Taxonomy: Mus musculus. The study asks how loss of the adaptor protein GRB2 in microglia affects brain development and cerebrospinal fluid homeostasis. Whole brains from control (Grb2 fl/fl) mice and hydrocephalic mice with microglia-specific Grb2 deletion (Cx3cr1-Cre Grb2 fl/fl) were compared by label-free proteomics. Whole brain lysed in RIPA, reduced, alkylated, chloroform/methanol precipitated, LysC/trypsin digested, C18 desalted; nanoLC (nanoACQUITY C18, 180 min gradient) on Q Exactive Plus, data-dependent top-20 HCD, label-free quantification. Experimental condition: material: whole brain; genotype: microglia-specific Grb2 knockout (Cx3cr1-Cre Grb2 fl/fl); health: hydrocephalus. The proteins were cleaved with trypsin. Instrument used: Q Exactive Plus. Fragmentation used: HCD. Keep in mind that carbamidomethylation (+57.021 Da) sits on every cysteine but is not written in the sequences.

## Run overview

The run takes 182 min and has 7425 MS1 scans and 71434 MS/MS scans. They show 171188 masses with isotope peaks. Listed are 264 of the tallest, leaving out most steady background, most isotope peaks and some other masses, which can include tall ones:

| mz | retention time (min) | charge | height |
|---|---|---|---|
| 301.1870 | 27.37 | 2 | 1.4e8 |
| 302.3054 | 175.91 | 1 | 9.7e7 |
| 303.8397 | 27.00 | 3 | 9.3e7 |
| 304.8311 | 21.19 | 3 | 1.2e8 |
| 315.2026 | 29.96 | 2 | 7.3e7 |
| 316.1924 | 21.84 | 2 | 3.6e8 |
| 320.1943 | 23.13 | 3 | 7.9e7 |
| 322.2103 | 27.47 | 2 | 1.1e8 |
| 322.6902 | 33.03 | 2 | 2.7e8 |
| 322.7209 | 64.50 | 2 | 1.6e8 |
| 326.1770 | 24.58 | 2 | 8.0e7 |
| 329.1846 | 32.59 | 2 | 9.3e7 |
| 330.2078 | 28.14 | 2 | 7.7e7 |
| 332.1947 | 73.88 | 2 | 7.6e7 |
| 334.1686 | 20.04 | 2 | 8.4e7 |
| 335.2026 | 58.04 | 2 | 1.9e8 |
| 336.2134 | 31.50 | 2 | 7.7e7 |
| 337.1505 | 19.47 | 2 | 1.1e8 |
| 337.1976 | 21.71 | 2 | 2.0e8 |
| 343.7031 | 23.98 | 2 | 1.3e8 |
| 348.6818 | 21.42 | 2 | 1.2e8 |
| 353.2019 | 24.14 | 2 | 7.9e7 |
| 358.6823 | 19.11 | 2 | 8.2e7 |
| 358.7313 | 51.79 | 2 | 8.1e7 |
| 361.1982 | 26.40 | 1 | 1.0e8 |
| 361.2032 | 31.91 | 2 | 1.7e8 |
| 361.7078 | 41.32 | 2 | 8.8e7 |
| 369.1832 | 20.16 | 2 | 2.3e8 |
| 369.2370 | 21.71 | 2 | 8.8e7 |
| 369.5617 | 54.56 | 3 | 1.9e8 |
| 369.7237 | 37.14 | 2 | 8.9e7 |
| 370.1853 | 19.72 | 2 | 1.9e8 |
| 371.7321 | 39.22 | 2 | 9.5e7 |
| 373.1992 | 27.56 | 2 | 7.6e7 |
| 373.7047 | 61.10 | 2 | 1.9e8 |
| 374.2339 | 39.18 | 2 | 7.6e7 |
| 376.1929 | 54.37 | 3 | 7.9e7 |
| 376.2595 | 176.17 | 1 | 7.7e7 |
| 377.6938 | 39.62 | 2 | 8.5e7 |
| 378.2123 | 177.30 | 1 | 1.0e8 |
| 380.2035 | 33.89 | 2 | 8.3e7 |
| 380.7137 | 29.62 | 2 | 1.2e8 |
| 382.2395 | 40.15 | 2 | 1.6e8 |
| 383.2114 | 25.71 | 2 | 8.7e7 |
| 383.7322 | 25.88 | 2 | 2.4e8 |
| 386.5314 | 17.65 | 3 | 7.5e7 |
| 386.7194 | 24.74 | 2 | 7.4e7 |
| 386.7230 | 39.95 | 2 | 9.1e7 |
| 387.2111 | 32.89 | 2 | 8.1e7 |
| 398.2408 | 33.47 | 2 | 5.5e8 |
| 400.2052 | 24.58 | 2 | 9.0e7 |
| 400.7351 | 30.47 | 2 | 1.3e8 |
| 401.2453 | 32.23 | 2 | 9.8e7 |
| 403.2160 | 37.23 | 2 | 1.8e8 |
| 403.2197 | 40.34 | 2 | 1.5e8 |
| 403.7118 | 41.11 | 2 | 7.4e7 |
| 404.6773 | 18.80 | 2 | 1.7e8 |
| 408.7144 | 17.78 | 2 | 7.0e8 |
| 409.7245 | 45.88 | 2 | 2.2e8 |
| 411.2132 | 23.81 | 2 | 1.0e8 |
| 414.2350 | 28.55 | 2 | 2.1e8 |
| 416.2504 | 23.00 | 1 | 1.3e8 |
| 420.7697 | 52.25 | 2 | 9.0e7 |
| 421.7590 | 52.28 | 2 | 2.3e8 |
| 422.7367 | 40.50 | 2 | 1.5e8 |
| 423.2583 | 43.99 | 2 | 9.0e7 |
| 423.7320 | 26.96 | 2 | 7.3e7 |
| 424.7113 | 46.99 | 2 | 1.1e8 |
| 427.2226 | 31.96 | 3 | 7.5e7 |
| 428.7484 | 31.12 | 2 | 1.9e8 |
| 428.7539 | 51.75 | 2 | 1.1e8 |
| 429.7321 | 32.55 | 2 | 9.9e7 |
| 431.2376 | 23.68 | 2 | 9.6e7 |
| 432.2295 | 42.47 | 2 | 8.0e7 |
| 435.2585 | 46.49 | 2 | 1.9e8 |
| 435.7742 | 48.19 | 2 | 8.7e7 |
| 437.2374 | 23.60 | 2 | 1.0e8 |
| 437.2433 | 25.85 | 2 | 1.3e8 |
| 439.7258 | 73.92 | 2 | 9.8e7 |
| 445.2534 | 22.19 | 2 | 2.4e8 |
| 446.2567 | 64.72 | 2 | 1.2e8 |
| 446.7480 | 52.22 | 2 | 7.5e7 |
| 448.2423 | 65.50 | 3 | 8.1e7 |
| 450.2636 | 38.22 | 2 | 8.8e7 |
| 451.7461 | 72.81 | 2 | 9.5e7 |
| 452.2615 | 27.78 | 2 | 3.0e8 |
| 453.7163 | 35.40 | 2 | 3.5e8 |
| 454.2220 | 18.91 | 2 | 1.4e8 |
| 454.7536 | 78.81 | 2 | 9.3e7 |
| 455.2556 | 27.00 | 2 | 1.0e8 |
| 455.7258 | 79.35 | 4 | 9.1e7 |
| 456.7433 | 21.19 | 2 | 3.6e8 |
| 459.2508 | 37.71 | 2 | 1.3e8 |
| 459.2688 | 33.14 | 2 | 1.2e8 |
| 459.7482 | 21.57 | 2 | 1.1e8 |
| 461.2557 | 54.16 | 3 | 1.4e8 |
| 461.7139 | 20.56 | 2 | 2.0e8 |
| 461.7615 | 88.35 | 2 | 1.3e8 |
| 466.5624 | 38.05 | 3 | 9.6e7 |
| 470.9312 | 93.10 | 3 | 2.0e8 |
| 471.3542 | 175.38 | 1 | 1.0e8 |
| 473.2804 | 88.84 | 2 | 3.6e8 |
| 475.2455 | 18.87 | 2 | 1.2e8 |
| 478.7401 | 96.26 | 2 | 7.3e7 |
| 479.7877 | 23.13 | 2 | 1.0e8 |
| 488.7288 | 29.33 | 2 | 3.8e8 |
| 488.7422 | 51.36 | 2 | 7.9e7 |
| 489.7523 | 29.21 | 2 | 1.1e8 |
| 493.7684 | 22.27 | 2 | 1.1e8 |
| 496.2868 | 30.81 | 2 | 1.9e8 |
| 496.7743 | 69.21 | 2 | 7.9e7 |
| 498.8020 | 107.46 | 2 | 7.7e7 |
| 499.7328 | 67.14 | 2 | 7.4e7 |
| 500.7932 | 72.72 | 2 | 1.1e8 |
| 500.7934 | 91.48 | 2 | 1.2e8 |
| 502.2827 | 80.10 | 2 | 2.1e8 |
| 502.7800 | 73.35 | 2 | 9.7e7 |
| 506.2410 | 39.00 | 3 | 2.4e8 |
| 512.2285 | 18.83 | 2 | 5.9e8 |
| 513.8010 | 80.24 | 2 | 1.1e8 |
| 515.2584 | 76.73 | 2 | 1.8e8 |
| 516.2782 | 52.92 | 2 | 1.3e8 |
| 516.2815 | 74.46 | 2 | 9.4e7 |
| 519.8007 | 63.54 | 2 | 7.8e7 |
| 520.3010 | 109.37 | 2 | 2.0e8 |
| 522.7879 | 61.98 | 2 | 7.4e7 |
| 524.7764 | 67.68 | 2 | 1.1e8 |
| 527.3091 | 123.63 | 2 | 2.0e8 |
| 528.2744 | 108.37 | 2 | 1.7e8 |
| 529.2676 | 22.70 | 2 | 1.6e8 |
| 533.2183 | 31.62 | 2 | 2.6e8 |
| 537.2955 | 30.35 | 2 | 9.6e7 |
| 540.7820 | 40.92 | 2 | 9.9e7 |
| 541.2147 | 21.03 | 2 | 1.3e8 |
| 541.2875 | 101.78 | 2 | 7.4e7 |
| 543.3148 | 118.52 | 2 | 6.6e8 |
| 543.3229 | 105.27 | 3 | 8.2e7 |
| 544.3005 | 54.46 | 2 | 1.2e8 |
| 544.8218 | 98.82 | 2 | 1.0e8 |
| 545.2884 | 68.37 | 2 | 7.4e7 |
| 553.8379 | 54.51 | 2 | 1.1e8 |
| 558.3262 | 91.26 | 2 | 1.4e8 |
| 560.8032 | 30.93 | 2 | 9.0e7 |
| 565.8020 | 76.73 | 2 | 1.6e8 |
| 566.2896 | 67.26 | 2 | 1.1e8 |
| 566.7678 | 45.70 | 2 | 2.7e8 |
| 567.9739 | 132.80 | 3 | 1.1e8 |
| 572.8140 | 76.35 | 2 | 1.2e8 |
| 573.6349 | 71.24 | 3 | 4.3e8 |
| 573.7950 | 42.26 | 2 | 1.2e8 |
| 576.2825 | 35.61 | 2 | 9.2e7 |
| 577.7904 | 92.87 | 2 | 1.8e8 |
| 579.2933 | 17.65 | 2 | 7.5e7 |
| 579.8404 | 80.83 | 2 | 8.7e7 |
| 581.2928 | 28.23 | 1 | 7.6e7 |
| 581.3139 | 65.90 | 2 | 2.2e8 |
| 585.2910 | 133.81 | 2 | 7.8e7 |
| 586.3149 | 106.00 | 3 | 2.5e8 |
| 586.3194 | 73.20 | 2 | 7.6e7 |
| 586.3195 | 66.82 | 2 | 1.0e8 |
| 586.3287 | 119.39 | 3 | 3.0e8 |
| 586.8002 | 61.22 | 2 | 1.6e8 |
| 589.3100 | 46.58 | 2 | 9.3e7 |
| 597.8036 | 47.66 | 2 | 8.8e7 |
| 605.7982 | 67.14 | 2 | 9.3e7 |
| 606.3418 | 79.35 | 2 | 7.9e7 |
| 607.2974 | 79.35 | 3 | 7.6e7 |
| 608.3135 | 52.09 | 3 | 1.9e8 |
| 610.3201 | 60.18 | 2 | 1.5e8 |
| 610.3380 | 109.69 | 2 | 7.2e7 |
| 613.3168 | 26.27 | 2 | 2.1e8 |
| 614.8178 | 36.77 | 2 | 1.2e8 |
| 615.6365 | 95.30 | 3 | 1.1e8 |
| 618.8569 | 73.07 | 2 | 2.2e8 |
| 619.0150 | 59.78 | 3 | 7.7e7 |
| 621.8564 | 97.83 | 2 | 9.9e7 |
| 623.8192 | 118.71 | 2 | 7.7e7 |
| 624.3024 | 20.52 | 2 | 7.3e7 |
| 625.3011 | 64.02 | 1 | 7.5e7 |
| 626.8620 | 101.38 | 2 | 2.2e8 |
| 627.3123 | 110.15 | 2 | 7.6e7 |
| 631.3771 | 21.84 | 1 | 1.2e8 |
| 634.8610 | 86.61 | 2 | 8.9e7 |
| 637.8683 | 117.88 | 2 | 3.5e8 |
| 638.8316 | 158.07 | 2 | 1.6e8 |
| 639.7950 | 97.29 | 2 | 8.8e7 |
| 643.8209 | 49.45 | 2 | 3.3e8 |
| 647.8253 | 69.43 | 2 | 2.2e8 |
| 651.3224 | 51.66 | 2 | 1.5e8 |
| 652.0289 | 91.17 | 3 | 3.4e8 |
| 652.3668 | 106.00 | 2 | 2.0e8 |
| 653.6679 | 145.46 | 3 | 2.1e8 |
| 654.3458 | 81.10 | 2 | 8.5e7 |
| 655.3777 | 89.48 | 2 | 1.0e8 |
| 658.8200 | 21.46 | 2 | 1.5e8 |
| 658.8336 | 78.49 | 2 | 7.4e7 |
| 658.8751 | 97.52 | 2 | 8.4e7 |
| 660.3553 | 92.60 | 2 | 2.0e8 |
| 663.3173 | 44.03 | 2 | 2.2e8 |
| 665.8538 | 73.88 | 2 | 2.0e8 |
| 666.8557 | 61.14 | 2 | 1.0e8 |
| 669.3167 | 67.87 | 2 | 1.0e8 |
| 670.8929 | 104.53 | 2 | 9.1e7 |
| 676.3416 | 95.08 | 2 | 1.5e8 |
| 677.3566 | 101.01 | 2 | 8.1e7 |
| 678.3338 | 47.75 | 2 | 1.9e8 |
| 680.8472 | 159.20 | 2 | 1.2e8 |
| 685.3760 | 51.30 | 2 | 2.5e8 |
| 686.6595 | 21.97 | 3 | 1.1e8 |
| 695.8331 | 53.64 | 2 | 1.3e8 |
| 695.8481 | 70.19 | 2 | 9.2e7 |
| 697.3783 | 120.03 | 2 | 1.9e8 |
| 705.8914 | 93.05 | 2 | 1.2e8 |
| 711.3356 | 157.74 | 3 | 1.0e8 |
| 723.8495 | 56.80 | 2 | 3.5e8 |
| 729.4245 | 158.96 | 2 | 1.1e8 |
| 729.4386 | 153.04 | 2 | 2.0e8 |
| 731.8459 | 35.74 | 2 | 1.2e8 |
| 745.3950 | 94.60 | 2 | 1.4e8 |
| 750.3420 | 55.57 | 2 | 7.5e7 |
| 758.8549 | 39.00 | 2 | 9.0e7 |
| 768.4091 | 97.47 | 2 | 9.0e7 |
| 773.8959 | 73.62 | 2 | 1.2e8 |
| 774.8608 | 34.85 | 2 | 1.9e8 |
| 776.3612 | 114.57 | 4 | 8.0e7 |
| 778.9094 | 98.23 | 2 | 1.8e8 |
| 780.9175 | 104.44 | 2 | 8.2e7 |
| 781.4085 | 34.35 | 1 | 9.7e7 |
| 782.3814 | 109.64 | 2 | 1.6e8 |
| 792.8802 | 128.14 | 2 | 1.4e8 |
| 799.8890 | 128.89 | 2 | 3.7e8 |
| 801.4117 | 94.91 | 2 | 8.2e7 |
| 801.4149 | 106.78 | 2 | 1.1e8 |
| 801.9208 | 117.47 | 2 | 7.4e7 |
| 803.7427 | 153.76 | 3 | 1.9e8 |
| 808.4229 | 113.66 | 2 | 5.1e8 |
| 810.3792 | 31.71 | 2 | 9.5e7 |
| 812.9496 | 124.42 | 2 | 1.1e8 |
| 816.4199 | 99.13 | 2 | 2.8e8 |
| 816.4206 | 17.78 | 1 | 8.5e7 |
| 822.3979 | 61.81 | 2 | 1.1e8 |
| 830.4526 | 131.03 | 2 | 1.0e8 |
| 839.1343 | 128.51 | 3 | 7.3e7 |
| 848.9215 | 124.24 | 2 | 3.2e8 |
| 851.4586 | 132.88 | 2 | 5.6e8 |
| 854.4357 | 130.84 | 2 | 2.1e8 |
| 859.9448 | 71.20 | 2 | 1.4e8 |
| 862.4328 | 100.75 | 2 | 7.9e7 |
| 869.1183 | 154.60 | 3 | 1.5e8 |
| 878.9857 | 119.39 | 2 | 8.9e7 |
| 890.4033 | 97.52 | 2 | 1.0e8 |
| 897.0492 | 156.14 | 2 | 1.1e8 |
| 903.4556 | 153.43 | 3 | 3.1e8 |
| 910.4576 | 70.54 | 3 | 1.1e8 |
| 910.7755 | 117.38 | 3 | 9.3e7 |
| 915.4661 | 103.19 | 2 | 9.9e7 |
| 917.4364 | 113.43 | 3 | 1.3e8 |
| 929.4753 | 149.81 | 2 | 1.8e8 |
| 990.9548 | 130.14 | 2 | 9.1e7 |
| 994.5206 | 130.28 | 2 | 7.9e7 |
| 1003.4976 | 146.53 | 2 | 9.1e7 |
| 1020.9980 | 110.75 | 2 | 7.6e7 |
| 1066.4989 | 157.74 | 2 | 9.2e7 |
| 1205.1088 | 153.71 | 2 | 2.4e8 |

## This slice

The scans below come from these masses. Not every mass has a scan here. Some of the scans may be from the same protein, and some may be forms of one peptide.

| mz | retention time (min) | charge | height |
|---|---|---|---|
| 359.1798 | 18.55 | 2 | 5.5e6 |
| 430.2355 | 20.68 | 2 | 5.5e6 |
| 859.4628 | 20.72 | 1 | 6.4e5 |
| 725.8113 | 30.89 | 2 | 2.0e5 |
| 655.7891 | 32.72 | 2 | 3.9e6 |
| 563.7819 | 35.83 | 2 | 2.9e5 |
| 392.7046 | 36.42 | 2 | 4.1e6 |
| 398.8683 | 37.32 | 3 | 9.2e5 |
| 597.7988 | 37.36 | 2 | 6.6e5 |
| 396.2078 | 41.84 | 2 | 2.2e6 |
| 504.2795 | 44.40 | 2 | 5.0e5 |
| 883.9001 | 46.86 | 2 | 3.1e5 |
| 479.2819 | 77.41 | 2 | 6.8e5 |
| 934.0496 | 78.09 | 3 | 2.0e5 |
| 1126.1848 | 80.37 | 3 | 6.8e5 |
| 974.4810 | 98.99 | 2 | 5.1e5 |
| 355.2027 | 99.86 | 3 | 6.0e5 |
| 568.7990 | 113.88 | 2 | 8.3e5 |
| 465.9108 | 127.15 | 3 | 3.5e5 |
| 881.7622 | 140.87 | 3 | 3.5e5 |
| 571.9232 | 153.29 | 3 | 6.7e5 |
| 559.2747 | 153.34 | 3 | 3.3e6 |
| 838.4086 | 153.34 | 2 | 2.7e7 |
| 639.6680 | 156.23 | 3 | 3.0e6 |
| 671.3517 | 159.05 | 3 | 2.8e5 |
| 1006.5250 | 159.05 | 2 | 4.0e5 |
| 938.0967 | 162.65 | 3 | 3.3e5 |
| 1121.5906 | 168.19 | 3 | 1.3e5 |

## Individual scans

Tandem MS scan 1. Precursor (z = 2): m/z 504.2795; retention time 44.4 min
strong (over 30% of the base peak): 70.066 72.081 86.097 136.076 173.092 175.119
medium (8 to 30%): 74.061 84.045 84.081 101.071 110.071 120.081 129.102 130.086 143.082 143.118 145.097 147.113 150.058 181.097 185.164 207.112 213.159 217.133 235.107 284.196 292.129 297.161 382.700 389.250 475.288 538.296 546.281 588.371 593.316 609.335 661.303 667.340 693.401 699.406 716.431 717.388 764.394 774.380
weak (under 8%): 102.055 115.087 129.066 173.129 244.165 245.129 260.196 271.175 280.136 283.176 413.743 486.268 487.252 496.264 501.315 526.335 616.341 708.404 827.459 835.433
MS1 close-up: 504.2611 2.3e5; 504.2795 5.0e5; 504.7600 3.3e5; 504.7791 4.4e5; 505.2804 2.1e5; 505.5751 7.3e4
Candidate sequences: {"YQQLGASLK": "very high"}
Source protein: BMP/retinoic acid-inducible neural-specific protein 2 (Brinp2, Q6DFY8)
Labelled peaks:
m/z 136.076: Imm-Y
m/z 86.097: Imm-L/I
m/z 129.102: y1-H2O+
m/z 84.081: Imm-K-NH3
m/z 147.113: y1+
m/z 292.129: b2+
m/z 101.071: Imm-Q
m/z 475.288: y5+
m/z 84.045: Imm-Q-NH3
m/z 699.406: y7-NH3+
m/z 130.086: y1-NH3+
m/z 716.431: y7+
m/z 588.371: y6+
m/z 827.459: y8-NH3+
m/z 413.743: y8-H2O++
m/z 260.196: y2+

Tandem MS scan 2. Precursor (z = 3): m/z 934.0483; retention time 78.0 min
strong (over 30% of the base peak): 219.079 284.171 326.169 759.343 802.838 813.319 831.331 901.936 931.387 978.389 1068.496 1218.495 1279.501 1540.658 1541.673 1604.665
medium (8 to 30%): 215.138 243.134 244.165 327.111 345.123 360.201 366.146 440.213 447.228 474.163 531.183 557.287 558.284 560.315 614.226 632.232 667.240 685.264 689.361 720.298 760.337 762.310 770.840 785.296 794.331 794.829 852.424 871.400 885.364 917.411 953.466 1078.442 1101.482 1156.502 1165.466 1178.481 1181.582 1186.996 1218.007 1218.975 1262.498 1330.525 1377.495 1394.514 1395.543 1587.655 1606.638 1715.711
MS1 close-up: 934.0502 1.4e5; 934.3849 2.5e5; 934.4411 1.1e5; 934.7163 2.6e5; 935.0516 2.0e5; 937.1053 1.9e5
Candidate sequences: {"SMFPSCEGTAQPLDNSM(+15.99)GDSDCLHK": "high"}
Source protein: Cannabinoid receptor 1 (Cnr1, P47746)
Labelled peaks:
m/z 219.079: b2+
m/z 1604.665: y14+
m/z 931.387: y8+
m/z 802.838: y14++
m/z 759.343: y6+
m/z 1541.673: y14-CH4SO+ isotope
m/z 326.169: internal PLD
m/z 1279.501: y11+
m/z 284.171: y2+
m/z 1540.658: y14-CH4SO+
m/z 557.287: y4+
m/z 1165.466: y10+
m/z 794.829: y14-NH3++ isotope
m/z 1218.007: y22++
m/z 1330.525: y12-CH4SO+
m/z 770.840: y14-CH4SO++
m/z 366.146: b3+
m/z 474.163: internal PSCE
m/z 1394.514: y12+
m/z 327.111: internal PSC-H2O
m/z 1587.655: y14-NH3+
m/z 531.183: internal PSCEG
m/z 1078.442: y9+
m/z 345.123: internal PSC
m/z 1377.495: y12-NH3+
m/z 1262.498: y11-NH3+
m/z 1715.711: y15-NH3+
m/z 1178.481: b11-H2O+
m/z 794.331: y14-NH3++
m/z 632.232: internal PSCEGT
m/z 440.213: internal PLDN

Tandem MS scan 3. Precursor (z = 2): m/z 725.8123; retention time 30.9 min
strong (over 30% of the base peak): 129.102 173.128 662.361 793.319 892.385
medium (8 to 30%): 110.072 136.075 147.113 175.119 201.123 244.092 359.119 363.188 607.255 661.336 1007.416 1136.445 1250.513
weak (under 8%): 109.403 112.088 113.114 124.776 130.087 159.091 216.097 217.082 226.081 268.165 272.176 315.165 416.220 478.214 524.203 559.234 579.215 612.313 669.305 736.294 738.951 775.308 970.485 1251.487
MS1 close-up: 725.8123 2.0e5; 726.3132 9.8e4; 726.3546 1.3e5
Candidate sequences: {"SLNEDVGEEDSEK": "very high"}
Source protein: Regulator of G-protein signaling 12 (Rgs12, Q8CGE9)
Labelled peaks:
m/z 173.128: a2+
m/z 793.319: y7+
m/z 129.102: y1-H2O+
m/z 892.385: y8+
m/z 1007.416: y9+
m/z 201.123: b2+
m/z 244.092: internal NE
m/z 607.255: y5+
m/z 359.119: internal NED
m/z 363.188: y3+
m/z 147.113: y1+
m/z 1136.445: y10+
m/z 216.097: internal NE-CO
m/z 736.294: y6+
m/z 775.308: y7-H2O+
m/z 315.165: b3+
m/z 559.234: b5+
m/z 226.081: internal NE-H2O
m/z 478.214: y4+
m/z 130.087: y1-NH3+
m/z 217.082: internal SE

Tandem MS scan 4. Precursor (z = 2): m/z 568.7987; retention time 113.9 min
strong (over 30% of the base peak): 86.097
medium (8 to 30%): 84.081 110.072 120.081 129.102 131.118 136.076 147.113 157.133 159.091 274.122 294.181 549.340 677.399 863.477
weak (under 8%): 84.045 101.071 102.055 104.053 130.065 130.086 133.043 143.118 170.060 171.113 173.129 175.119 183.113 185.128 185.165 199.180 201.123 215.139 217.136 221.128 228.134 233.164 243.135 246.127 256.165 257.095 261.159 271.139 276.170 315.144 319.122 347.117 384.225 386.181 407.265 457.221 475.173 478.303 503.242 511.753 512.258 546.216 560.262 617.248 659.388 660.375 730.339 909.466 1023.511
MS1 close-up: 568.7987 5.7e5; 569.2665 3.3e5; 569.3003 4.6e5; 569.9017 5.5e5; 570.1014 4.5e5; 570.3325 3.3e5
Candidate sequences: {"ICWQAAIFK": "very high"}
Source protein: Phosphatidylinositol 4-kinase alpha (Pi4ka, E9Q3L2)
Labelled peaks:
m/z 86.097: Imm-L/I
m/z 120.081: Imm-F
m/z 863.477: y7+
m/z 129.102: y1-H2O+
m/z 157.133: internal AI-CO
m/z 274.122: b2+
m/z 84.081: Imm-K-NH3
m/z 294.181: y2+
m/z 147.113: y1+
m/z 549.340: y5+
m/z 159.091: Imm-W
m/z 677.399: y6+
m/z 1023.511: y8+
m/z 246.127: a2+
m/z 319.122: internal CW-CO
m/z 457.221: internal WQAA
m/z 130.086: y1-NH3+
m/z 101.071: Imm-Q
m/z 478.303: y4+
m/z 133.043: Imm-C(cam)
m/z 84.045: Imm-Q-NH3
m/z 386.181: internal WQA
m/z 315.144: internal WQ
m/z 233.164: internal IF-CO
m/z 660.375: y6-NH3+
m/z 407.265: y3+
m/z 185.128: internal AI
m/z 512.258: y8++
m/z 347.117: internal CW
m/z 475.173: internal CWQ
m/z 384.225: internal QAAI
m/z 256.165: internal AAI
m/z 271.139: internal QAA
m/z 261.159: internal IF
m/z 546.216: internal CWQA
m/z 276.170: y2-H2O+
m/z 730.339: b6+

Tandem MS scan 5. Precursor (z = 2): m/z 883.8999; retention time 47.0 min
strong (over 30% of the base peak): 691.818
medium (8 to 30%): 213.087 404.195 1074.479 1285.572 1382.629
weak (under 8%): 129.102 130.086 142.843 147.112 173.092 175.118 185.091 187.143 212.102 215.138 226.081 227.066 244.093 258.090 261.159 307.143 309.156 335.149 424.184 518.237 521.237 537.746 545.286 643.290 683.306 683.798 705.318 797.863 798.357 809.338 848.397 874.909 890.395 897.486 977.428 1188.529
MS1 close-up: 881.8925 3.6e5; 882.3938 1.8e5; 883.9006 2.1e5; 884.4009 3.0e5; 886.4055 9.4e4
Candidate sequences: {"ATPDPPNPSGQCPICR": "very high"}
Source protein: Large ribosomal subunit protein mL66 (Mrps18a, Q99N85)
Labelled peaks:
m/z 691.818: y12++
m/z 1074.479: y9+
m/z 1285.572: y11+
m/z 213.087: internal PD
m/z 1382.629: y12+
m/z 309.156: internal PPN
m/z 545.286: y4+
m/z 643.290: y11++
m/z 798.357: y14++ isotope
m/z 175.118: y1+
m/z 705.318: y5+
m/z 890.395: y7+
m/z 797.863: y14++
m/z 258.090: internal CP
m/z 537.746: y9++
m/z 212.102: internal PN
m/z 335.149: y2+
m/z 977.428: y8+
m/z 683.306: y12-NH3++
m/z 521.237: internal PDPPN
m/z 1188.529: y10+
m/z 185.091: internal PS
m/z 424.184: internal DPPN
m/z 173.092: b2+

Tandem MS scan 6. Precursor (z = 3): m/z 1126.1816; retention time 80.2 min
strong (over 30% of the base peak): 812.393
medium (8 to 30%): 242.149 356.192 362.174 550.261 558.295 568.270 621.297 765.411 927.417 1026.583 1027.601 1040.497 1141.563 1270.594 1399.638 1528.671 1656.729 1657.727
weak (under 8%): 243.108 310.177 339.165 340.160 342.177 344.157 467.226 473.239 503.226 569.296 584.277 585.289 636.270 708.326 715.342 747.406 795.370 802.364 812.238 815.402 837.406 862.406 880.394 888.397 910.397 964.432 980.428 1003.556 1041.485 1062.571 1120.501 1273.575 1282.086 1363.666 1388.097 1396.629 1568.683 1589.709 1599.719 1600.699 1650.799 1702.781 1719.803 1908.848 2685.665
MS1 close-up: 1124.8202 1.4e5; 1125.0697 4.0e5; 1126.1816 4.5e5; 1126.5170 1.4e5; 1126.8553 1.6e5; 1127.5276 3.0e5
Candidate sequences: {"QLNQTASAPNHTADN(+0.98)GVGAEEETLDPNQYYK": "low", "QLNQTASAPNHTADNGVGAEEETLDPNQYYK via the M+1 peak": "very low"}
The extra dalton could be deamidation or an isotope peak.
Source protein: Lysine--tRNA ligase (Kars1, Q99MN1), if the peptide is right
Labelled peaks (top candidate):
m/z 812.393: y6+
m/z 1657.727: y14+ isotope
m/z 927.417: y7+
m/z 1656.729: y14+
m/z 1141.563: y9+
m/z 1399.638: y11+
m/z 1040.497: y8+
m/z 356.192: b3+
m/z 242.149: b2+
m/z 568.270: b5-NH3+
m/z 1528.671: y12+
m/z 1270.594: y10+
m/z 473.239: y3+
m/z 243.108: internal NQ
m/z 1702.781: b17-H2O+
m/z 310.177: y2+
m/z 795.370: y6-NH3+
m/z 1396.629: y26++
m/z 340.160: internal PNQ
m/z 467.226: b4-NH3+
m/z 802.364: b16-H2O++
m/z 1273.575: y23-NH3++
m/z 910.397: y7-NH3+
m/z 1282.086: y23++
m/z 503.226: internal PNQY
m/z 344.157: internal NQT
m/z 980.428: b20-H2O++
m/z 715.342: y5+
m/z 1599.719: y13+
m/z 1388.097: y26-NH3++
m/z 1120.501: precursor-NH3+++
m/z 339.165: b3-NH3+
m/z 880.394: b18-H2O++
m/z 585.289: b5+
m/z 636.270: internal PNHTAD
m/z 584.277: y4-NH3+
m/z 964.432: y17++

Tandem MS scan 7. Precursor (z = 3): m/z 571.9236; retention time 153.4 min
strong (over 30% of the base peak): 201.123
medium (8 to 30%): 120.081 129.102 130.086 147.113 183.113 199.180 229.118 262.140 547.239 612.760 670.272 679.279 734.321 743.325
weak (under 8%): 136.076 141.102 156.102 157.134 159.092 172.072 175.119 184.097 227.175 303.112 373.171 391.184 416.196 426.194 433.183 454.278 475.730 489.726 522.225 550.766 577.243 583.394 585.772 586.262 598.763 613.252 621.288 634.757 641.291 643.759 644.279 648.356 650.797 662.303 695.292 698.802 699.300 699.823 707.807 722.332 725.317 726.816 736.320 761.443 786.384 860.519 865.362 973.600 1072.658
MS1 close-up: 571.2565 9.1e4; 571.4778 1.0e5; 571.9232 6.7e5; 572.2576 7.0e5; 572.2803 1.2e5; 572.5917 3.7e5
Candidate sequences: {"DLADELALVDVMEDK with a calcium ion in place of two protons (+37.947 Da); the site is not settled": "high"}
Source protein: L-lactate dehydrogenase A chain (Ldha, P06151)
Labelled peaks:
m/z 201.123: a2+
m/z 743.325: y13++
m/z 229.118: b2+
m/z 734.321: y13-H2O++
m/z 147.113: y1+
m/z 129.102: y1-H2O+
m/z 262.140: y2+
m/z 130.086: y1-NH3+
m/z 621.288: y5+
m/z 522.225: y4+
m/z 707.807: y12++
m/z 373.171: y3-H2O+
m/z 699.300: y12-NH3++
m/z 641.291: y11-H2O++
m/z 585.772: y10++
m/z 698.802: y12-H2O++
m/z 391.184: y3+

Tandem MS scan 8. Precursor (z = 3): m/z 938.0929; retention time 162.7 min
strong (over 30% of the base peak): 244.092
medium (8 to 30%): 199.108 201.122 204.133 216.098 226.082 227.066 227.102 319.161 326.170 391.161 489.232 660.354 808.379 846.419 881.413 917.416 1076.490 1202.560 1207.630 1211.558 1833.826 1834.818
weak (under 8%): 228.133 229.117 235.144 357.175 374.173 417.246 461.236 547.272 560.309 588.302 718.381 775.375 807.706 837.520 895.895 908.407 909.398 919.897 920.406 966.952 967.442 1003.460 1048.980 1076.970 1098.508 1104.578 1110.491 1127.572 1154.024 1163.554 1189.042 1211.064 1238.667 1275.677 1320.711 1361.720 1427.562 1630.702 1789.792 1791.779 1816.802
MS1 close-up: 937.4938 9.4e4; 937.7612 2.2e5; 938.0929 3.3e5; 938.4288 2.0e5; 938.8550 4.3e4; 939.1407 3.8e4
Candidate sequences: {"DEFPEVYVPTVFENYVADIEVDGK, carrying a potassium ion in place of a proton (+37.956 Da) at an undetermined site": "low"}
Source protein: Rho-related GTP-binding protein RhoB (Rhob, P62746), if the peptide is right
Labelled peaks:
m/z 326.170: internal PEV
m/z 489.232: internal PEVY
m/z 227.066: b2-H2O+
m/z 1834.818: y16+ isotope
m/z 917.416: y16++
m/z 1211.558: y21++ isotope
m/z 204.133: y2+
m/z 1833.826: y16+
m/z 319.161: y3+
m/z 846.419: y8+
m/z 660.354: y6+
m/z 1076.490: b9+
m/z 1202.560: y21-NH3++
m/z 807.706: y21+++
m/z 1211.064: y21++
m/z 1816.802: y16-NH3+
m/z 461.236: internal YVPT
m/z 588.302: internal PEVYV
m/z 374.173: internal EFP
m/z 547.272: y5+
m/z 966.952: y17++
m/z 908.407: y16-H2O++
m/z 775.375: y7+
m/z 1154.024: y20-NH3++

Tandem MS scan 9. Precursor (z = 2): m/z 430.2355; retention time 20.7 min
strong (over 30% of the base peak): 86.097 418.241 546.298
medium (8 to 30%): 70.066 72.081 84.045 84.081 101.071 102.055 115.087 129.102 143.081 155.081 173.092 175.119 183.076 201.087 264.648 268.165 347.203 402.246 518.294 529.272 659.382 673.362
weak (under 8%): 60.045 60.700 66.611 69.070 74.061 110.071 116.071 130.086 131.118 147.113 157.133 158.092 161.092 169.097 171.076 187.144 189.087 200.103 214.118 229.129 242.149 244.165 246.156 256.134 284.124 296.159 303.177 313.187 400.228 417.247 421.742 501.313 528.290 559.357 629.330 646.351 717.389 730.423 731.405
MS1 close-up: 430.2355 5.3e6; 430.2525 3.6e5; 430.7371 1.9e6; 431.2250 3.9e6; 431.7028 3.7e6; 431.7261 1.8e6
Candidate sequences: {"EAIQATAR": "very high"}
Source protein: Aspartyl aminopeptidase (Dnpep, Q9Z2W0)
Labelled peaks:
m/z 86.097: Imm-L/I
m/z 418.241: y4+
m/z 546.298: y5+
m/z 529.272: y5-NH3+
m/z 201.087: b2+
m/z 175.119: y1+
m/z 347.203: y3+
m/z 173.092: a2+
m/z 659.382: y6+
m/z 101.071: Imm-Q
m/z 264.648: y5-H2O++
m/z 183.076: b2-H2O+
m/z 84.045: Imm-E-H2O
m/z 102.055: a1+
m/z 246.156: y2+
m/z 242.149: internal IQ
m/z 296.159: b3-H2O+
m/z 528.290: y5-H2O+
m/z 200.103: internal QA
m/z 74.061: Imm-T
m/z 313.187: internal AIQ
m/z 158.092: y1-NH3+
m/z 229.129: y2-NH3+
m/z 730.423: y7+
m/z 400.228: y4-H2O+

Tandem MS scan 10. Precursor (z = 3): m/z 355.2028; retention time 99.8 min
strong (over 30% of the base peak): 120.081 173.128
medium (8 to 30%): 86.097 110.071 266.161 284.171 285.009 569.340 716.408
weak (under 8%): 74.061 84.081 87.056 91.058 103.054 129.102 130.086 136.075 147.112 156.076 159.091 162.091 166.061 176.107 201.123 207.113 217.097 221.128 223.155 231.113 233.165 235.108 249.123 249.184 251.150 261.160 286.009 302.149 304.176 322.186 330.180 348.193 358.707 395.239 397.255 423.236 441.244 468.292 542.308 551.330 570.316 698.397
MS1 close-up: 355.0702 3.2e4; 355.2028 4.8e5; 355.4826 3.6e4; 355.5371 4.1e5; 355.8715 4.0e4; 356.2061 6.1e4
Candidate sequences: {"FSLFTAIHK": "very high"}
Source protein: GMP reductase 2 (Gmpr2, Q99L27)
Labelled peaks:
m/z 120.081: Imm-F
m/z 173.128: internal SL-CO
m/z 86.097: Imm-L/I
m/z 284.171: y2+
m/z 569.340: y5+
m/z 110.071: Imm-H
m/z 716.408: y6+
m/z 266.161: y2-H2O+
m/z 207.113: a2+
m/z 468.292: y4+
m/z 201.123: internal SL
m/z 233.165: internal LF-CO
m/z 74.061: y1++
m/z 84.081: Imm-K-NH3
m/z 251.150: internal IH
m/z 129.102: y1-H2O+
m/z 397.255: y3+
m/z 330.180: b3-H2O+
m/z 698.397: y6-H2O+
m/z 147.112: y1+
m/z 235.108: b2+
m/z 322.186: internal AIH
m/z 130.086: y1-NH3+
m/z 423.236: internal TAIH
m/z 358.707: y6++
m/z 221.128: internal FT-CO
m/z 217.097: b2-H2O+
m/z 348.193: b3+
m/z 261.160: internal LF
m/z 249.123: internal FT
m/z 231.113: internal FT-H2O
m/z 223.155: internal IH-CO
m/z 551.330: y5-H2O+

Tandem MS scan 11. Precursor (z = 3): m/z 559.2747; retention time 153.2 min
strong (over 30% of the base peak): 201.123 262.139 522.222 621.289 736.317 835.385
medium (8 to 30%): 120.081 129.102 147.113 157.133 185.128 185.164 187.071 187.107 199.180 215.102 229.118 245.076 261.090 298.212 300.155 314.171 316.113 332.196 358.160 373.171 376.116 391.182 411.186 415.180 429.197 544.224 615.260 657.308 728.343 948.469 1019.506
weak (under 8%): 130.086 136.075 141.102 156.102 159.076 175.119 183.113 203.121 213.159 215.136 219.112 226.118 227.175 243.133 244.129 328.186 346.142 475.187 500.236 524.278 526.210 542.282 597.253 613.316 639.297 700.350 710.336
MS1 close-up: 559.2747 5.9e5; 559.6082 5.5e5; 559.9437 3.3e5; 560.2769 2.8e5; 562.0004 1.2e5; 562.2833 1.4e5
Against scan 7, this peptide measures about 37.95 Da lighter. The peaks in common include that scan's b2+, y1+, y2+, y3+, y4+ and y5+.
Candidate sequences: {"DLADELALVDVMEDK": "very high"}
Source protein: L-lactate dehydrogenase A chain (Ldha, P06151)
Labelled peaks:
m/z 201.123: a2+
m/z 736.317: y6+
m/z 522.222: y4+
m/z 835.385: y7+
m/z 621.289: y5+
m/z 262.139: y2+
m/z 229.118: b2+
m/z 373.171: y3-H2O+
m/z 429.197: internal LADE
m/z 215.102: internal VD
m/z 948.469: y8+
m/z 728.343: b7+
m/z 245.076: internal DE
m/z 544.224: b5+
m/z 298.212: internal LAL
m/z 316.113: internal ADE
m/z 391.182: y3+
m/z 185.128: internal LA
m/z 1019.506: y9+
m/z 358.160: internal DEL
m/z 129.102: y1-H2O+
m/z 300.155: b3+
m/z 187.071: internal AD
m/z 187.107: internal VD-CO
m/z 657.308: b6+
m/z 147.113: y1+
m/z 314.171: internal ELA
m/z 376.116: internal MED
m/z 185.164: internal LV-CO
m/z 157.133: internal LA-CO
m/z 261.090: internal ME
m/z 415.180: b4+
m/z 475.187: internal DVME
m/z 243.133: internal EL
m/z 710.336: b7-H2O+
m/z 130.086: y1-NH3+
m/z 328.186: internal LVD
m/z 346.142: internal DVM
m/z 639.297: b6-H2O+
m/z 526.210: b5-H2O+
m/z 159.076: internal AD-CO
m/z 700.350: a7+
m/z 244.129: y2-H2O+
m/z 213.159: internal LV

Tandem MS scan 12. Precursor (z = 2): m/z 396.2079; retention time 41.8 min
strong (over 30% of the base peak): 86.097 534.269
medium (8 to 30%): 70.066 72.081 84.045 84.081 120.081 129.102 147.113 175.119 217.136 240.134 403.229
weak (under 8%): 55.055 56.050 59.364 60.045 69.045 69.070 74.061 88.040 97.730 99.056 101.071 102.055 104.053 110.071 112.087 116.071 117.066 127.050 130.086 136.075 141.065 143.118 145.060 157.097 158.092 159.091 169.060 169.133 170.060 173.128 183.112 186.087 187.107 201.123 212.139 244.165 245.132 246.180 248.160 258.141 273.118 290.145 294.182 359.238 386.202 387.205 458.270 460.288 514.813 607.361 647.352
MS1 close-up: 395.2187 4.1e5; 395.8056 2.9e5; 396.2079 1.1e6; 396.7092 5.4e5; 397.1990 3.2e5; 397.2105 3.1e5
Candidate sequences: {"GSIMLDR": "moderate"}
Labelled peaks:
m/z 86.097: Imm-L/I
m/z 534.269: y4+
m/z 175.119: y1+
m/z 403.229: y3+
m/z 240.134: b3-H2O+
m/z 217.136: internal IM-CO
m/z 173.128: internal SI-CO
m/z 647.352: y5+
m/z 117.066: a2+
m/z 290.145: y2+
m/z 104.053: Imm-M
m/z 145.060: b2+
m/z 60.045: Imm-S
m/z 273.118: y2-NH3+
m/z 245.132: internal IM
m/z 201.123: internal SI
m/z 158.092: y1-NH3+
m/z 88.040: Imm-D
m/z 387.205: precursor-H2O++
m/z 258.141: b3+
m/z 127.050: b2-H2O+
m/z 386.202: y3-NH3+
m/z 112.087: Imm-R-NH3
m/z 183.112: internal SI-H2O

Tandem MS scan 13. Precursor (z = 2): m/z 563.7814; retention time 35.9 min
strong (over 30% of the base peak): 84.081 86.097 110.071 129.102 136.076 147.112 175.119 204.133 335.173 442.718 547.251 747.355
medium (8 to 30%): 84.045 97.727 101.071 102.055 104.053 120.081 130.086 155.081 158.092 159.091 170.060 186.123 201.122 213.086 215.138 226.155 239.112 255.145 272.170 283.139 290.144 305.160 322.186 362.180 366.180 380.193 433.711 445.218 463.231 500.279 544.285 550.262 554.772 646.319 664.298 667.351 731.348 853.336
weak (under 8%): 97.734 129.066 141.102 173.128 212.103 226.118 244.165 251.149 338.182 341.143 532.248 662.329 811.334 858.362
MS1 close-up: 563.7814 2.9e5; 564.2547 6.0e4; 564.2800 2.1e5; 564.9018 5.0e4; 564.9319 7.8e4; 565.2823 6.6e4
Candidate sequences: {"EIHTVPDMGK": "very high"}
Source protein: Serine/threonine-protein phosphatase 2A activator (Ptpa, P58389)
Labelled peaks:
m/z 129.102: y1-H2O+
m/z 110.071: Imm-H
m/z 84.081: Imm-K-NH3
m/z 86.097: Imm-L/I
m/z 547.251: y5+
m/z 335.173: y3+
m/z 147.112: y1+
m/z 442.718: y8++
m/z 204.133: y2+
m/z 130.086: y1-NH3+
m/z 433.711: y8-H2O++
m/z 84.045: Imm-E-H2O
m/z 215.138: a2+
m/z 380.193: b3+
m/z 104.053: Imm-M
m/z 646.319: y6+
m/z 362.180: b3-H2O+
m/z 102.055: a1+
m/z 463.231: b4-H2O+
m/z 201.122: internal TV
m/z 213.086: internal PD
m/z 186.123: y2-H2O+
m/z 554.772: precursor-H2O++
m/z 239.112: internal HT
m/z 251.149: internal IH
m/z 338.182: internal HTV
m/z 173.128: internal TV-CO

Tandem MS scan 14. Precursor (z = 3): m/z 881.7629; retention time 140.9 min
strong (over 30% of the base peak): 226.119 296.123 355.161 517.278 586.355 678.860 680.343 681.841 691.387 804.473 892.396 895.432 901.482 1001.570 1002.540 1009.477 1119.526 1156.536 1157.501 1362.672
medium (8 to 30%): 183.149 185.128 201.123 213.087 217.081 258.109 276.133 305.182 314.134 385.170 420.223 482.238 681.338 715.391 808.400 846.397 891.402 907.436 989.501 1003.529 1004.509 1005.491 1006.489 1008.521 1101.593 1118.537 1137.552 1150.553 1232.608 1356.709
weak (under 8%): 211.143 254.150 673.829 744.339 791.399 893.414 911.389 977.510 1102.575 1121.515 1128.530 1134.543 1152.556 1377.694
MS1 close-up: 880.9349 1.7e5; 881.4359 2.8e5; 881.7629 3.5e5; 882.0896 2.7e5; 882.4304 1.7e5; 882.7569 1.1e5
Candidate sequences: {"FQEQFLNVSGMPQELSQYPCLK": "high"}
Source protein: Ral GTPase-activating protein subunit beta (Ralgapb, Q8BQZ4)
Labelled peaks:
m/z 517.278: y4+
m/z 895.432: y7+
m/z 355.161: internal PQE
m/z 1362.672: y11+
m/z 680.343: y5+
m/z 681.841: y11++
m/z 1008.521: y8+
m/z 1137.552: y9+
m/z 1006.489: b8+
m/z 276.133: b2+
m/z 420.223: y3+
m/z 808.400: y6+
m/z 907.436: b7+
m/z 1150.553: b10+

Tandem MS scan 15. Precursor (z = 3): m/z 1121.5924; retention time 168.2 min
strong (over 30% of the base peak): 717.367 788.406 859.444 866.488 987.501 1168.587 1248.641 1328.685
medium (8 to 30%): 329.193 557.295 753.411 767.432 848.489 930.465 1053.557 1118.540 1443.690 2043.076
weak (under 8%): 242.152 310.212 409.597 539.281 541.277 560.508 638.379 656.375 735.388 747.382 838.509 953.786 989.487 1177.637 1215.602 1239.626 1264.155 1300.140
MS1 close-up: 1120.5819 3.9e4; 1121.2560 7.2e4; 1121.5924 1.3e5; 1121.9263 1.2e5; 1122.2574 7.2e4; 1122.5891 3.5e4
Candidate sequences: {"GSLADLPLVPPTSAPLEFLDPLMGAAAPQYPGR via the M+1 peak": "high"}
Source protein: Serine/threonine-protein kinase LMTK3 (Lmtk3, Q5XJV6)
Labelled peaks:
m/z 717.367: y6+
m/z 1328.685: y13+
m/z 987.501: y10+
m/z 1248.641: y24++
m/z 866.488: b9+
m/z 859.444: y8+
m/z 788.406: y7+
m/z 329.193: y3+
m/z 1118.540: y11+
m/z 557.295: b6+
m/z 930.465: y9+
m/z 848.489: b9-H2O+
m/z 1443.690: y14+
m/z 767.432: b8+
m/z 310.212: internal PLV
m/z 1239.626: y24-H2O++
m/z 838.509: a9+
m/z 541.277: internal PLMGAA
m/z 539.281: b6-H2O+

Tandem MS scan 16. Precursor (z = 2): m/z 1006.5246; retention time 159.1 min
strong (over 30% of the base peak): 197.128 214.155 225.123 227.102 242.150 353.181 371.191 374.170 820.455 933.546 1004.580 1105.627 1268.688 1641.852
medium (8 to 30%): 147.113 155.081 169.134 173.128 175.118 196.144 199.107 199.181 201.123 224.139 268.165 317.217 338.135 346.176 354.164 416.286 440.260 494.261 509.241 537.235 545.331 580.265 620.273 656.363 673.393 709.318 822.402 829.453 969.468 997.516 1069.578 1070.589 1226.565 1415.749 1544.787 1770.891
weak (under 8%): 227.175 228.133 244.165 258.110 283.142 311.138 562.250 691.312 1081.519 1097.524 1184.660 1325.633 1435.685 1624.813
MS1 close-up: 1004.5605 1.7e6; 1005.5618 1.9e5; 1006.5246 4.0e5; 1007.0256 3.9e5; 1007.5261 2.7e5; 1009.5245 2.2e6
Candidate sequences: {"QLEPEFYTALFQEVGLK": "very high"}
Source protein: Ral GTPase-activating protein subunit beta (Ralgapb, Q8BQZ4)
Labelled peaks:
m/z 1641.852: y14+
m/z 227.102: internal EP
m/z 1105.627: y10+
m/z 371.191: b3+
m/z 242.150: b2+
m/z 1268.688: y11+
m/z 214.155: a2+
m/z 353.181: b3-H2O+
m/z 820.455: y7+
m/z 374.170: internal PEF
m/z 1004.580: y9+
m/z 933.546: y8+
m/z 225.123: b2-NH3+
m/z 224.139: b2-H2O+
m/z 1415.749: y12+
m/z 317.217: y3+
m/z 199.107: internal EP-CO
m/z 416.286: y4+
m/z 673.393: y6+
m/z 147.113: y1+
m/z 354.164: b3-NH3+
m/z 709.318: internal PEFYTA
m/z 545.331: y5+
m/z 997.516: precursor-H2O++
m/z 1770.891: y15+
m/z 537.235: internal PEFY
m/z 580.265: b5-NH3+
m/z 656.363: y6-NH3+
m/z 1544.787: y13+
m/z 311.138: internal FY
m/z 283.142: internal FY-CO
m/z 1624.813: y14-NH3+
m/z 258.110: internal QE

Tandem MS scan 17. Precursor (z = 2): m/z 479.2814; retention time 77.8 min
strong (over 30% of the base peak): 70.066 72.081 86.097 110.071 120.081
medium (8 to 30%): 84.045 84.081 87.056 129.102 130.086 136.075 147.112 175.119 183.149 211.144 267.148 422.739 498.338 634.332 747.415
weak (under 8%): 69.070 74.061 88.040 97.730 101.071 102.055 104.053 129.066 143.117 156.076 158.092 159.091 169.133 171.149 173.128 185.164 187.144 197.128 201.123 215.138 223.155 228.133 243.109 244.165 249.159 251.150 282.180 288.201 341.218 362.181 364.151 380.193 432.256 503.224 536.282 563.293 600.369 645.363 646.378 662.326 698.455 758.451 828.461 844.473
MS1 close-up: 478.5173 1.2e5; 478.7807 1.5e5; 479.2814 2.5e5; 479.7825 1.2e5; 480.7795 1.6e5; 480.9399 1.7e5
Candidate sequences: {"IPIAMSGIR": "very high"}
Source protein: Stalled ribosome sensor GCN1 (Gcn1, E9PVA8)
Labelled peaks:
m/z 86.097: Imm-L/I
m/z 70.066: Imm-P
m/z 634.332: y6+
m/z 183.149: a2+
m/z 175.119: y1+
m/z 211.144: b2+
m/z 422.739: y8++
m/z 747.415: y7+
m/z 563.293: y5+
m/z 844.473: y8+
m/z 104.053: Imm-M
m/z 158.092: y1-NH3+
m/z 282.180: internal PIA
m/z 432.256: y4+
m/z 288.201: y2+

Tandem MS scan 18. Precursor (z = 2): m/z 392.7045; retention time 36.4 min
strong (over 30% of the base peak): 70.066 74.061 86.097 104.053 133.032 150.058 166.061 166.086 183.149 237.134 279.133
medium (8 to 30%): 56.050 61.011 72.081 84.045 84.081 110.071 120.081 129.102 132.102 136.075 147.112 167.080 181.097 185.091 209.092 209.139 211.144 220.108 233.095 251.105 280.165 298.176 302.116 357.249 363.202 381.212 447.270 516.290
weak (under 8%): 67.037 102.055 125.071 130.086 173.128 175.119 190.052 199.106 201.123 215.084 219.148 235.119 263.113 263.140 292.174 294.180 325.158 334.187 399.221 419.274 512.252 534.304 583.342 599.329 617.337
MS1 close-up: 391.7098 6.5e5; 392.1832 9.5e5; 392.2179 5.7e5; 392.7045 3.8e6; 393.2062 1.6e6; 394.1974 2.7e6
Candidate sequences: {"VHPISTM": "high"}
Source protein: L-lactate dehydrogenase A chain (Ldha, P06151)
Labelled peaks:
m/z 237.134: b2+
m/z 150.058: y1+
m/z 104.053: Imm-M
m/z 86.097: Imm-L/I
m/z 70.066: Imm-P
m/z 74.061: Imm-T
m/z 183.149: internal PI-CO
m/z 211.144: internal PI
m/z 110.071: Imm-H
m/z 72.081: Imm-V
m/z 233.095: y2-H2O+
m/z 251.105: y2+
m/z 209.139: a2+
m/z 447.270: b4+
m/z 298.176: internal PIS
m/z 516.290: b5-H2O+
m/z 280.165: internal PIS-H2O
m/z 173.128: internal IS-CO
m/z 201.123: internal IS
m/z 334.187: b3+
m/z 399.221: internal PIST
m/z 235.119: internal HP
m/z 419.274: a4+
m/z 534.304: b5+
m/z 617.337: b6-H2O+

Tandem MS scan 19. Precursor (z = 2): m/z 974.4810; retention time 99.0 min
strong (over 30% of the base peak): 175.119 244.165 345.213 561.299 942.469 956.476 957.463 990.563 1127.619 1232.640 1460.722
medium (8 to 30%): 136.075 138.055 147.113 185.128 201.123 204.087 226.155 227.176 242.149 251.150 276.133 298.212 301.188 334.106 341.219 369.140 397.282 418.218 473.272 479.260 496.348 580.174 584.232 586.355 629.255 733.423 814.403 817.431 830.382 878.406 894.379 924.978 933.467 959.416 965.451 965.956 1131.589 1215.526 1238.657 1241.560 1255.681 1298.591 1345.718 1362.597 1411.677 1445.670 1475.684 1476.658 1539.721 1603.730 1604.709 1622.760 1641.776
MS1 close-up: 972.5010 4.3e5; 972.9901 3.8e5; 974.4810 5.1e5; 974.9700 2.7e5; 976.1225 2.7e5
Candidate sequences: {"EEQSQITSQVTGQIGWR via the M+1 peak": "high", "GEM(+15.99)MDLQHGSLFLKTPK": "very low"}
More than one sequence is compatible with the scan.
Source protein: AP-2 complex subunit mu (Ap2m1, P84091)
Labelled peaks (top candidate):
m/z 1232.640: y11+
m/z 175.119: y1+
m/z 1345.718: y12+
m/z 1131.589: y10+
m/z 817.431: y7+
m/z 369.140: b3-H2O+
m/z 418.218: y3+
m/z 584.232: b5-H2O+

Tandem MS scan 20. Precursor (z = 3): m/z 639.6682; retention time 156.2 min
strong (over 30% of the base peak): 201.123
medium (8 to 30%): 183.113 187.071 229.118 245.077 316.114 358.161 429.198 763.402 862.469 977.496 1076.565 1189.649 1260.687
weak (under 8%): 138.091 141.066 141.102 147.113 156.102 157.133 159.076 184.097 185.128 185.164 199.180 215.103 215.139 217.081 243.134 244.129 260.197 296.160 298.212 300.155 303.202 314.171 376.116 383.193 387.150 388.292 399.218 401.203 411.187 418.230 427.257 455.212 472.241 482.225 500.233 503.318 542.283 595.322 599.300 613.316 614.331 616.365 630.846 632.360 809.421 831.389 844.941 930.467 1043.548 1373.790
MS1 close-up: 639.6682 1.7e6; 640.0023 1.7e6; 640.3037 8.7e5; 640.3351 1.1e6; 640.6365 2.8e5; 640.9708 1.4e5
Compared with scan 11, the neutral mass is about 241.18 Da heavier. The peaks in common include scan 11's b2+, b3+ and y1+. Shifted by that mass: scan 11's y2+ to 503.318 (y4+ here), y3+ to 632.360 (y5+ here), y4+ to 763.402 (y6+ here), y5+ to 862.469 (y7+ here), y6+ to 977.496 (y8+ here).
Candidate sequences: {"DLADELALVDVMEDKLK": "very high"}
Source protein: L-lactate dehydrogenase A chain (Ldha, P06151)
Labelled peaks:
m/z 201.123: a2+
m/z 977.496: y8+
m/z 229.118: b2+
m/z 1076.565: y9+
m/z 1189.649: y10+
m/z 316.114: internal ADE
m/z 429.198: internal LADE
m/z 1260.687: y11+
m/z 763.402: y6+
m/z 245.077: internal DE
m/z 358.161: internal DEL
m/z 187.071: internal AD
m/z 862.469: y7+
m/z 632.360: y5+
m/z 185.128: internal LA
m/z 503.318: y4+
m/z 388.292: y3+
m/z 147.113: y1+
m/z 300.155: b3+
m/z 157.133: internal LA-CO
m/z 243.134: internal EL
m/z 314.171: internal ELA
m/z 298.212: internal LAL
m/z 217.081: internal DE-CO
m/z 630.846: y11++
m/z 809.421: y14++
m/z 215.139: internal EL-CO
m/z 260.197: y2+
m/z 159.076: internal AD-CO
m/z 844.941: y15++
m/z 215.103: internal VD
m/z 376.116: internal MED
m/z 595.322: y10++
m/z 427.257: internal ELAL
m/z 296.160: internal ELA-H2O
m/z 244.129: internal DK

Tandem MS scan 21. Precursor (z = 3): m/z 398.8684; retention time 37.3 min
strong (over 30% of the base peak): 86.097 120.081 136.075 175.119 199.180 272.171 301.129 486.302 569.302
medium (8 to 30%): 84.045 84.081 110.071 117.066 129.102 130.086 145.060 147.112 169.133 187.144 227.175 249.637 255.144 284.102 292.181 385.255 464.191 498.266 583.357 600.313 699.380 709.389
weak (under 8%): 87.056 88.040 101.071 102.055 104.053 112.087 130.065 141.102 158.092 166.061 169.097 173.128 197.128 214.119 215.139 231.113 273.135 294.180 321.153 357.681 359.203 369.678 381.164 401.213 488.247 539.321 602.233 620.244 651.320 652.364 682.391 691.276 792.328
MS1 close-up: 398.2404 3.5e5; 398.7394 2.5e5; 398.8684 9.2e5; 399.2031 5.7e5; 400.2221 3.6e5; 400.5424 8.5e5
Candidate sequences: {"YHYSSATIPR": "very high"}
Source protein: Transmembrane protein 178B (Tmem178b, A0A5F8MQ13)
Labelled peaks:
m/z 86.097: Imm-L/I
m/z 272.171: y2+
m/z 175.119: y1+
m/z 486.302: y4+
m/z 301.129: b2+
m/z 136.075: Imm-Y
m/z 110.071: Imm-H
m/z 385.255: y3+
m/z 187.144: internal TI-CO
m/z 464.191: b3+
m/z 255.144: y2-NH3+
m/z 197.128: internal TI-H2O
m/z 273.135: a2+
m/z 112.087: Imm-R-NH3
m/z 620.244: b5-H2O+
m/z 158.092: y1-NH3+
m/z 792.328: b7-H2O+
m/z 691.276: b6-H2O+
m/z 215.139: internal TI

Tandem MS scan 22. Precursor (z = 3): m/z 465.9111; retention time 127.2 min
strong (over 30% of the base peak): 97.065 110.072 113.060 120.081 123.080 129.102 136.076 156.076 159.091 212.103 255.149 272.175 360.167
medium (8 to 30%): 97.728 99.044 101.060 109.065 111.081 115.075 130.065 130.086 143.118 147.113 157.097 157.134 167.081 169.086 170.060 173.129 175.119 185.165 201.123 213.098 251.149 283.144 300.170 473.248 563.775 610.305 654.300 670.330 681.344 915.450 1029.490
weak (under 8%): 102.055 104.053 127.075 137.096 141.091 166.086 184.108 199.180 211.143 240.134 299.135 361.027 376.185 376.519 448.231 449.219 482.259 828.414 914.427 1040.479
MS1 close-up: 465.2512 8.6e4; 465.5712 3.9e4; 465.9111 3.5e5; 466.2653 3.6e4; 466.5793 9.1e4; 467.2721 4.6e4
Candidate sequences: {"GVIPNSFAHIFGH": "very high"}
Source protein: Kinesin-like protein KIF3A (Kif3a, P28741)
Labelled peaks:
m/z 129.102: a2+
m/z 120.081: Imm-F
m/z 110.072: Imm-H
m/z 156.076: y1+
m/z 360.167: y3+
m/z 213.098: y2+
m/z 157.097: b2+
m/z 654.300: internal PNSFAH
m/z 563.775: y10++
m/z 473.248: y4+
m/z 1029.490: y9+
m/z 610.305: y5+
m/z 915.450: y8+
m/z 681.344: y6+
m/z 376.519: y10+++ isotope
m/z 449.219: y8-H2O++
m/z 828.414: y7+
m/z 376.185: y10+++
m/z 299.135: internal PNS

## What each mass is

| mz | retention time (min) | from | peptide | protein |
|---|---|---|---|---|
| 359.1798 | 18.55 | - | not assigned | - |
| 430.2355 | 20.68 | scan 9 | EAIQATAR | Dnpep |
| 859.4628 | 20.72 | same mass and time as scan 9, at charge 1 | EAIQATAR | Dnpep |
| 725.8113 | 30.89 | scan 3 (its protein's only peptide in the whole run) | SLNEDVGEEDSEK | Rgs12 (rests on one peptide) |
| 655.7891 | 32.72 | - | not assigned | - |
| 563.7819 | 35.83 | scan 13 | EIHTVPDMGK | Ptpa |
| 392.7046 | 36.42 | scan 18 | VHPISTM | Ldha |
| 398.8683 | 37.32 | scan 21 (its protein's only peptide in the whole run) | YHYSSATIPR | Tmem178b (rests on one peptide) |
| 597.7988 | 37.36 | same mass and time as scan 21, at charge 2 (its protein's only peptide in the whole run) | YHYSSATIPR | Tmem178b (rests on one peptide) |
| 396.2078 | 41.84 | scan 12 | GSIMLDR (uncertain) | - |
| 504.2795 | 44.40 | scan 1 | YQQLGASLK | Brinp2 |
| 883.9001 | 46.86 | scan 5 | ATPDPPNPSGQCPICR | Mrps18a |
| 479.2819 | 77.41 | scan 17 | IPIAMSGIR | Gcn1 |
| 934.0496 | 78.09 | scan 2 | SMFPSCEGTAQPLDNSM(+15.99)GDSDCLHK | Cnr1 |
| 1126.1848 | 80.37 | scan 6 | QLNQTASAPNHTADN(+0.98)GVGAEEETLDPNQYYK (only a guess) | Kars1, if the peptide is right |
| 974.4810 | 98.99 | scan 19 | EEQSQITSQVTGQIGWR via the M+1 peak | Ap2m1 |
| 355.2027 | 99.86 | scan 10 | FSLFTAIHK | Gmpr2 |
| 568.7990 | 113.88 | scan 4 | ICWQAAIFK | Pi4ka |
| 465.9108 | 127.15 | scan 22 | GVIPNSFAHIFGH | Kif3a |
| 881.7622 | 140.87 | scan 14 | FQEQFLNVSGMPQELSQYPCLK | Ralgapb |
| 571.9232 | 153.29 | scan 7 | DLADELALVDVMEDK + a calcium ion in place of two protons (+37.947 Da) (site open) | Ldha |
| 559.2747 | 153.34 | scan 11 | DLADELALVDVMEDK | Ldha |
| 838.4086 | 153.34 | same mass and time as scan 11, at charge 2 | DLADELALVDVMEDK | Ldha |
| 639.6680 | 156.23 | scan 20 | DLADELALVDVMEDKLK | Ldha |
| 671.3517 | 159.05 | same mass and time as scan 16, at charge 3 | QLEPEFYTALFQEVGLK | Ralgapb |
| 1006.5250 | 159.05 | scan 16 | QLEPEFYTALFQEVGLK | Ralgapb |
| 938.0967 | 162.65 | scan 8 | DEFPEVYVPTVFENYVADIEVDGK and a potassium ion in place of a proton (+37.956 Da), position not fixed by the fragments (only a guess) | Rhob, if the peptide is right |
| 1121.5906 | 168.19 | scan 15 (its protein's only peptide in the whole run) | GSLADLPLVPPTSAPLEFLDPLMGAAAPQYPGR via the M+1 peak | Lmtk3 (rests on one peptide) |

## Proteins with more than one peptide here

- Scans 7, 11, 18 and 20: 3 peptides of L-lactate dehydrogenase A chain (Ldha, P06151). These scans cover residues 43-59 and 270-276 of its 332 residues.
- Scans 14 and 16: 2 peptides of Ral GTPase-activating protein subunit beta (Ralgapb, Q8BQZ4). These scans cover residues 308-329 and 1464-1480 of its 1484 residues.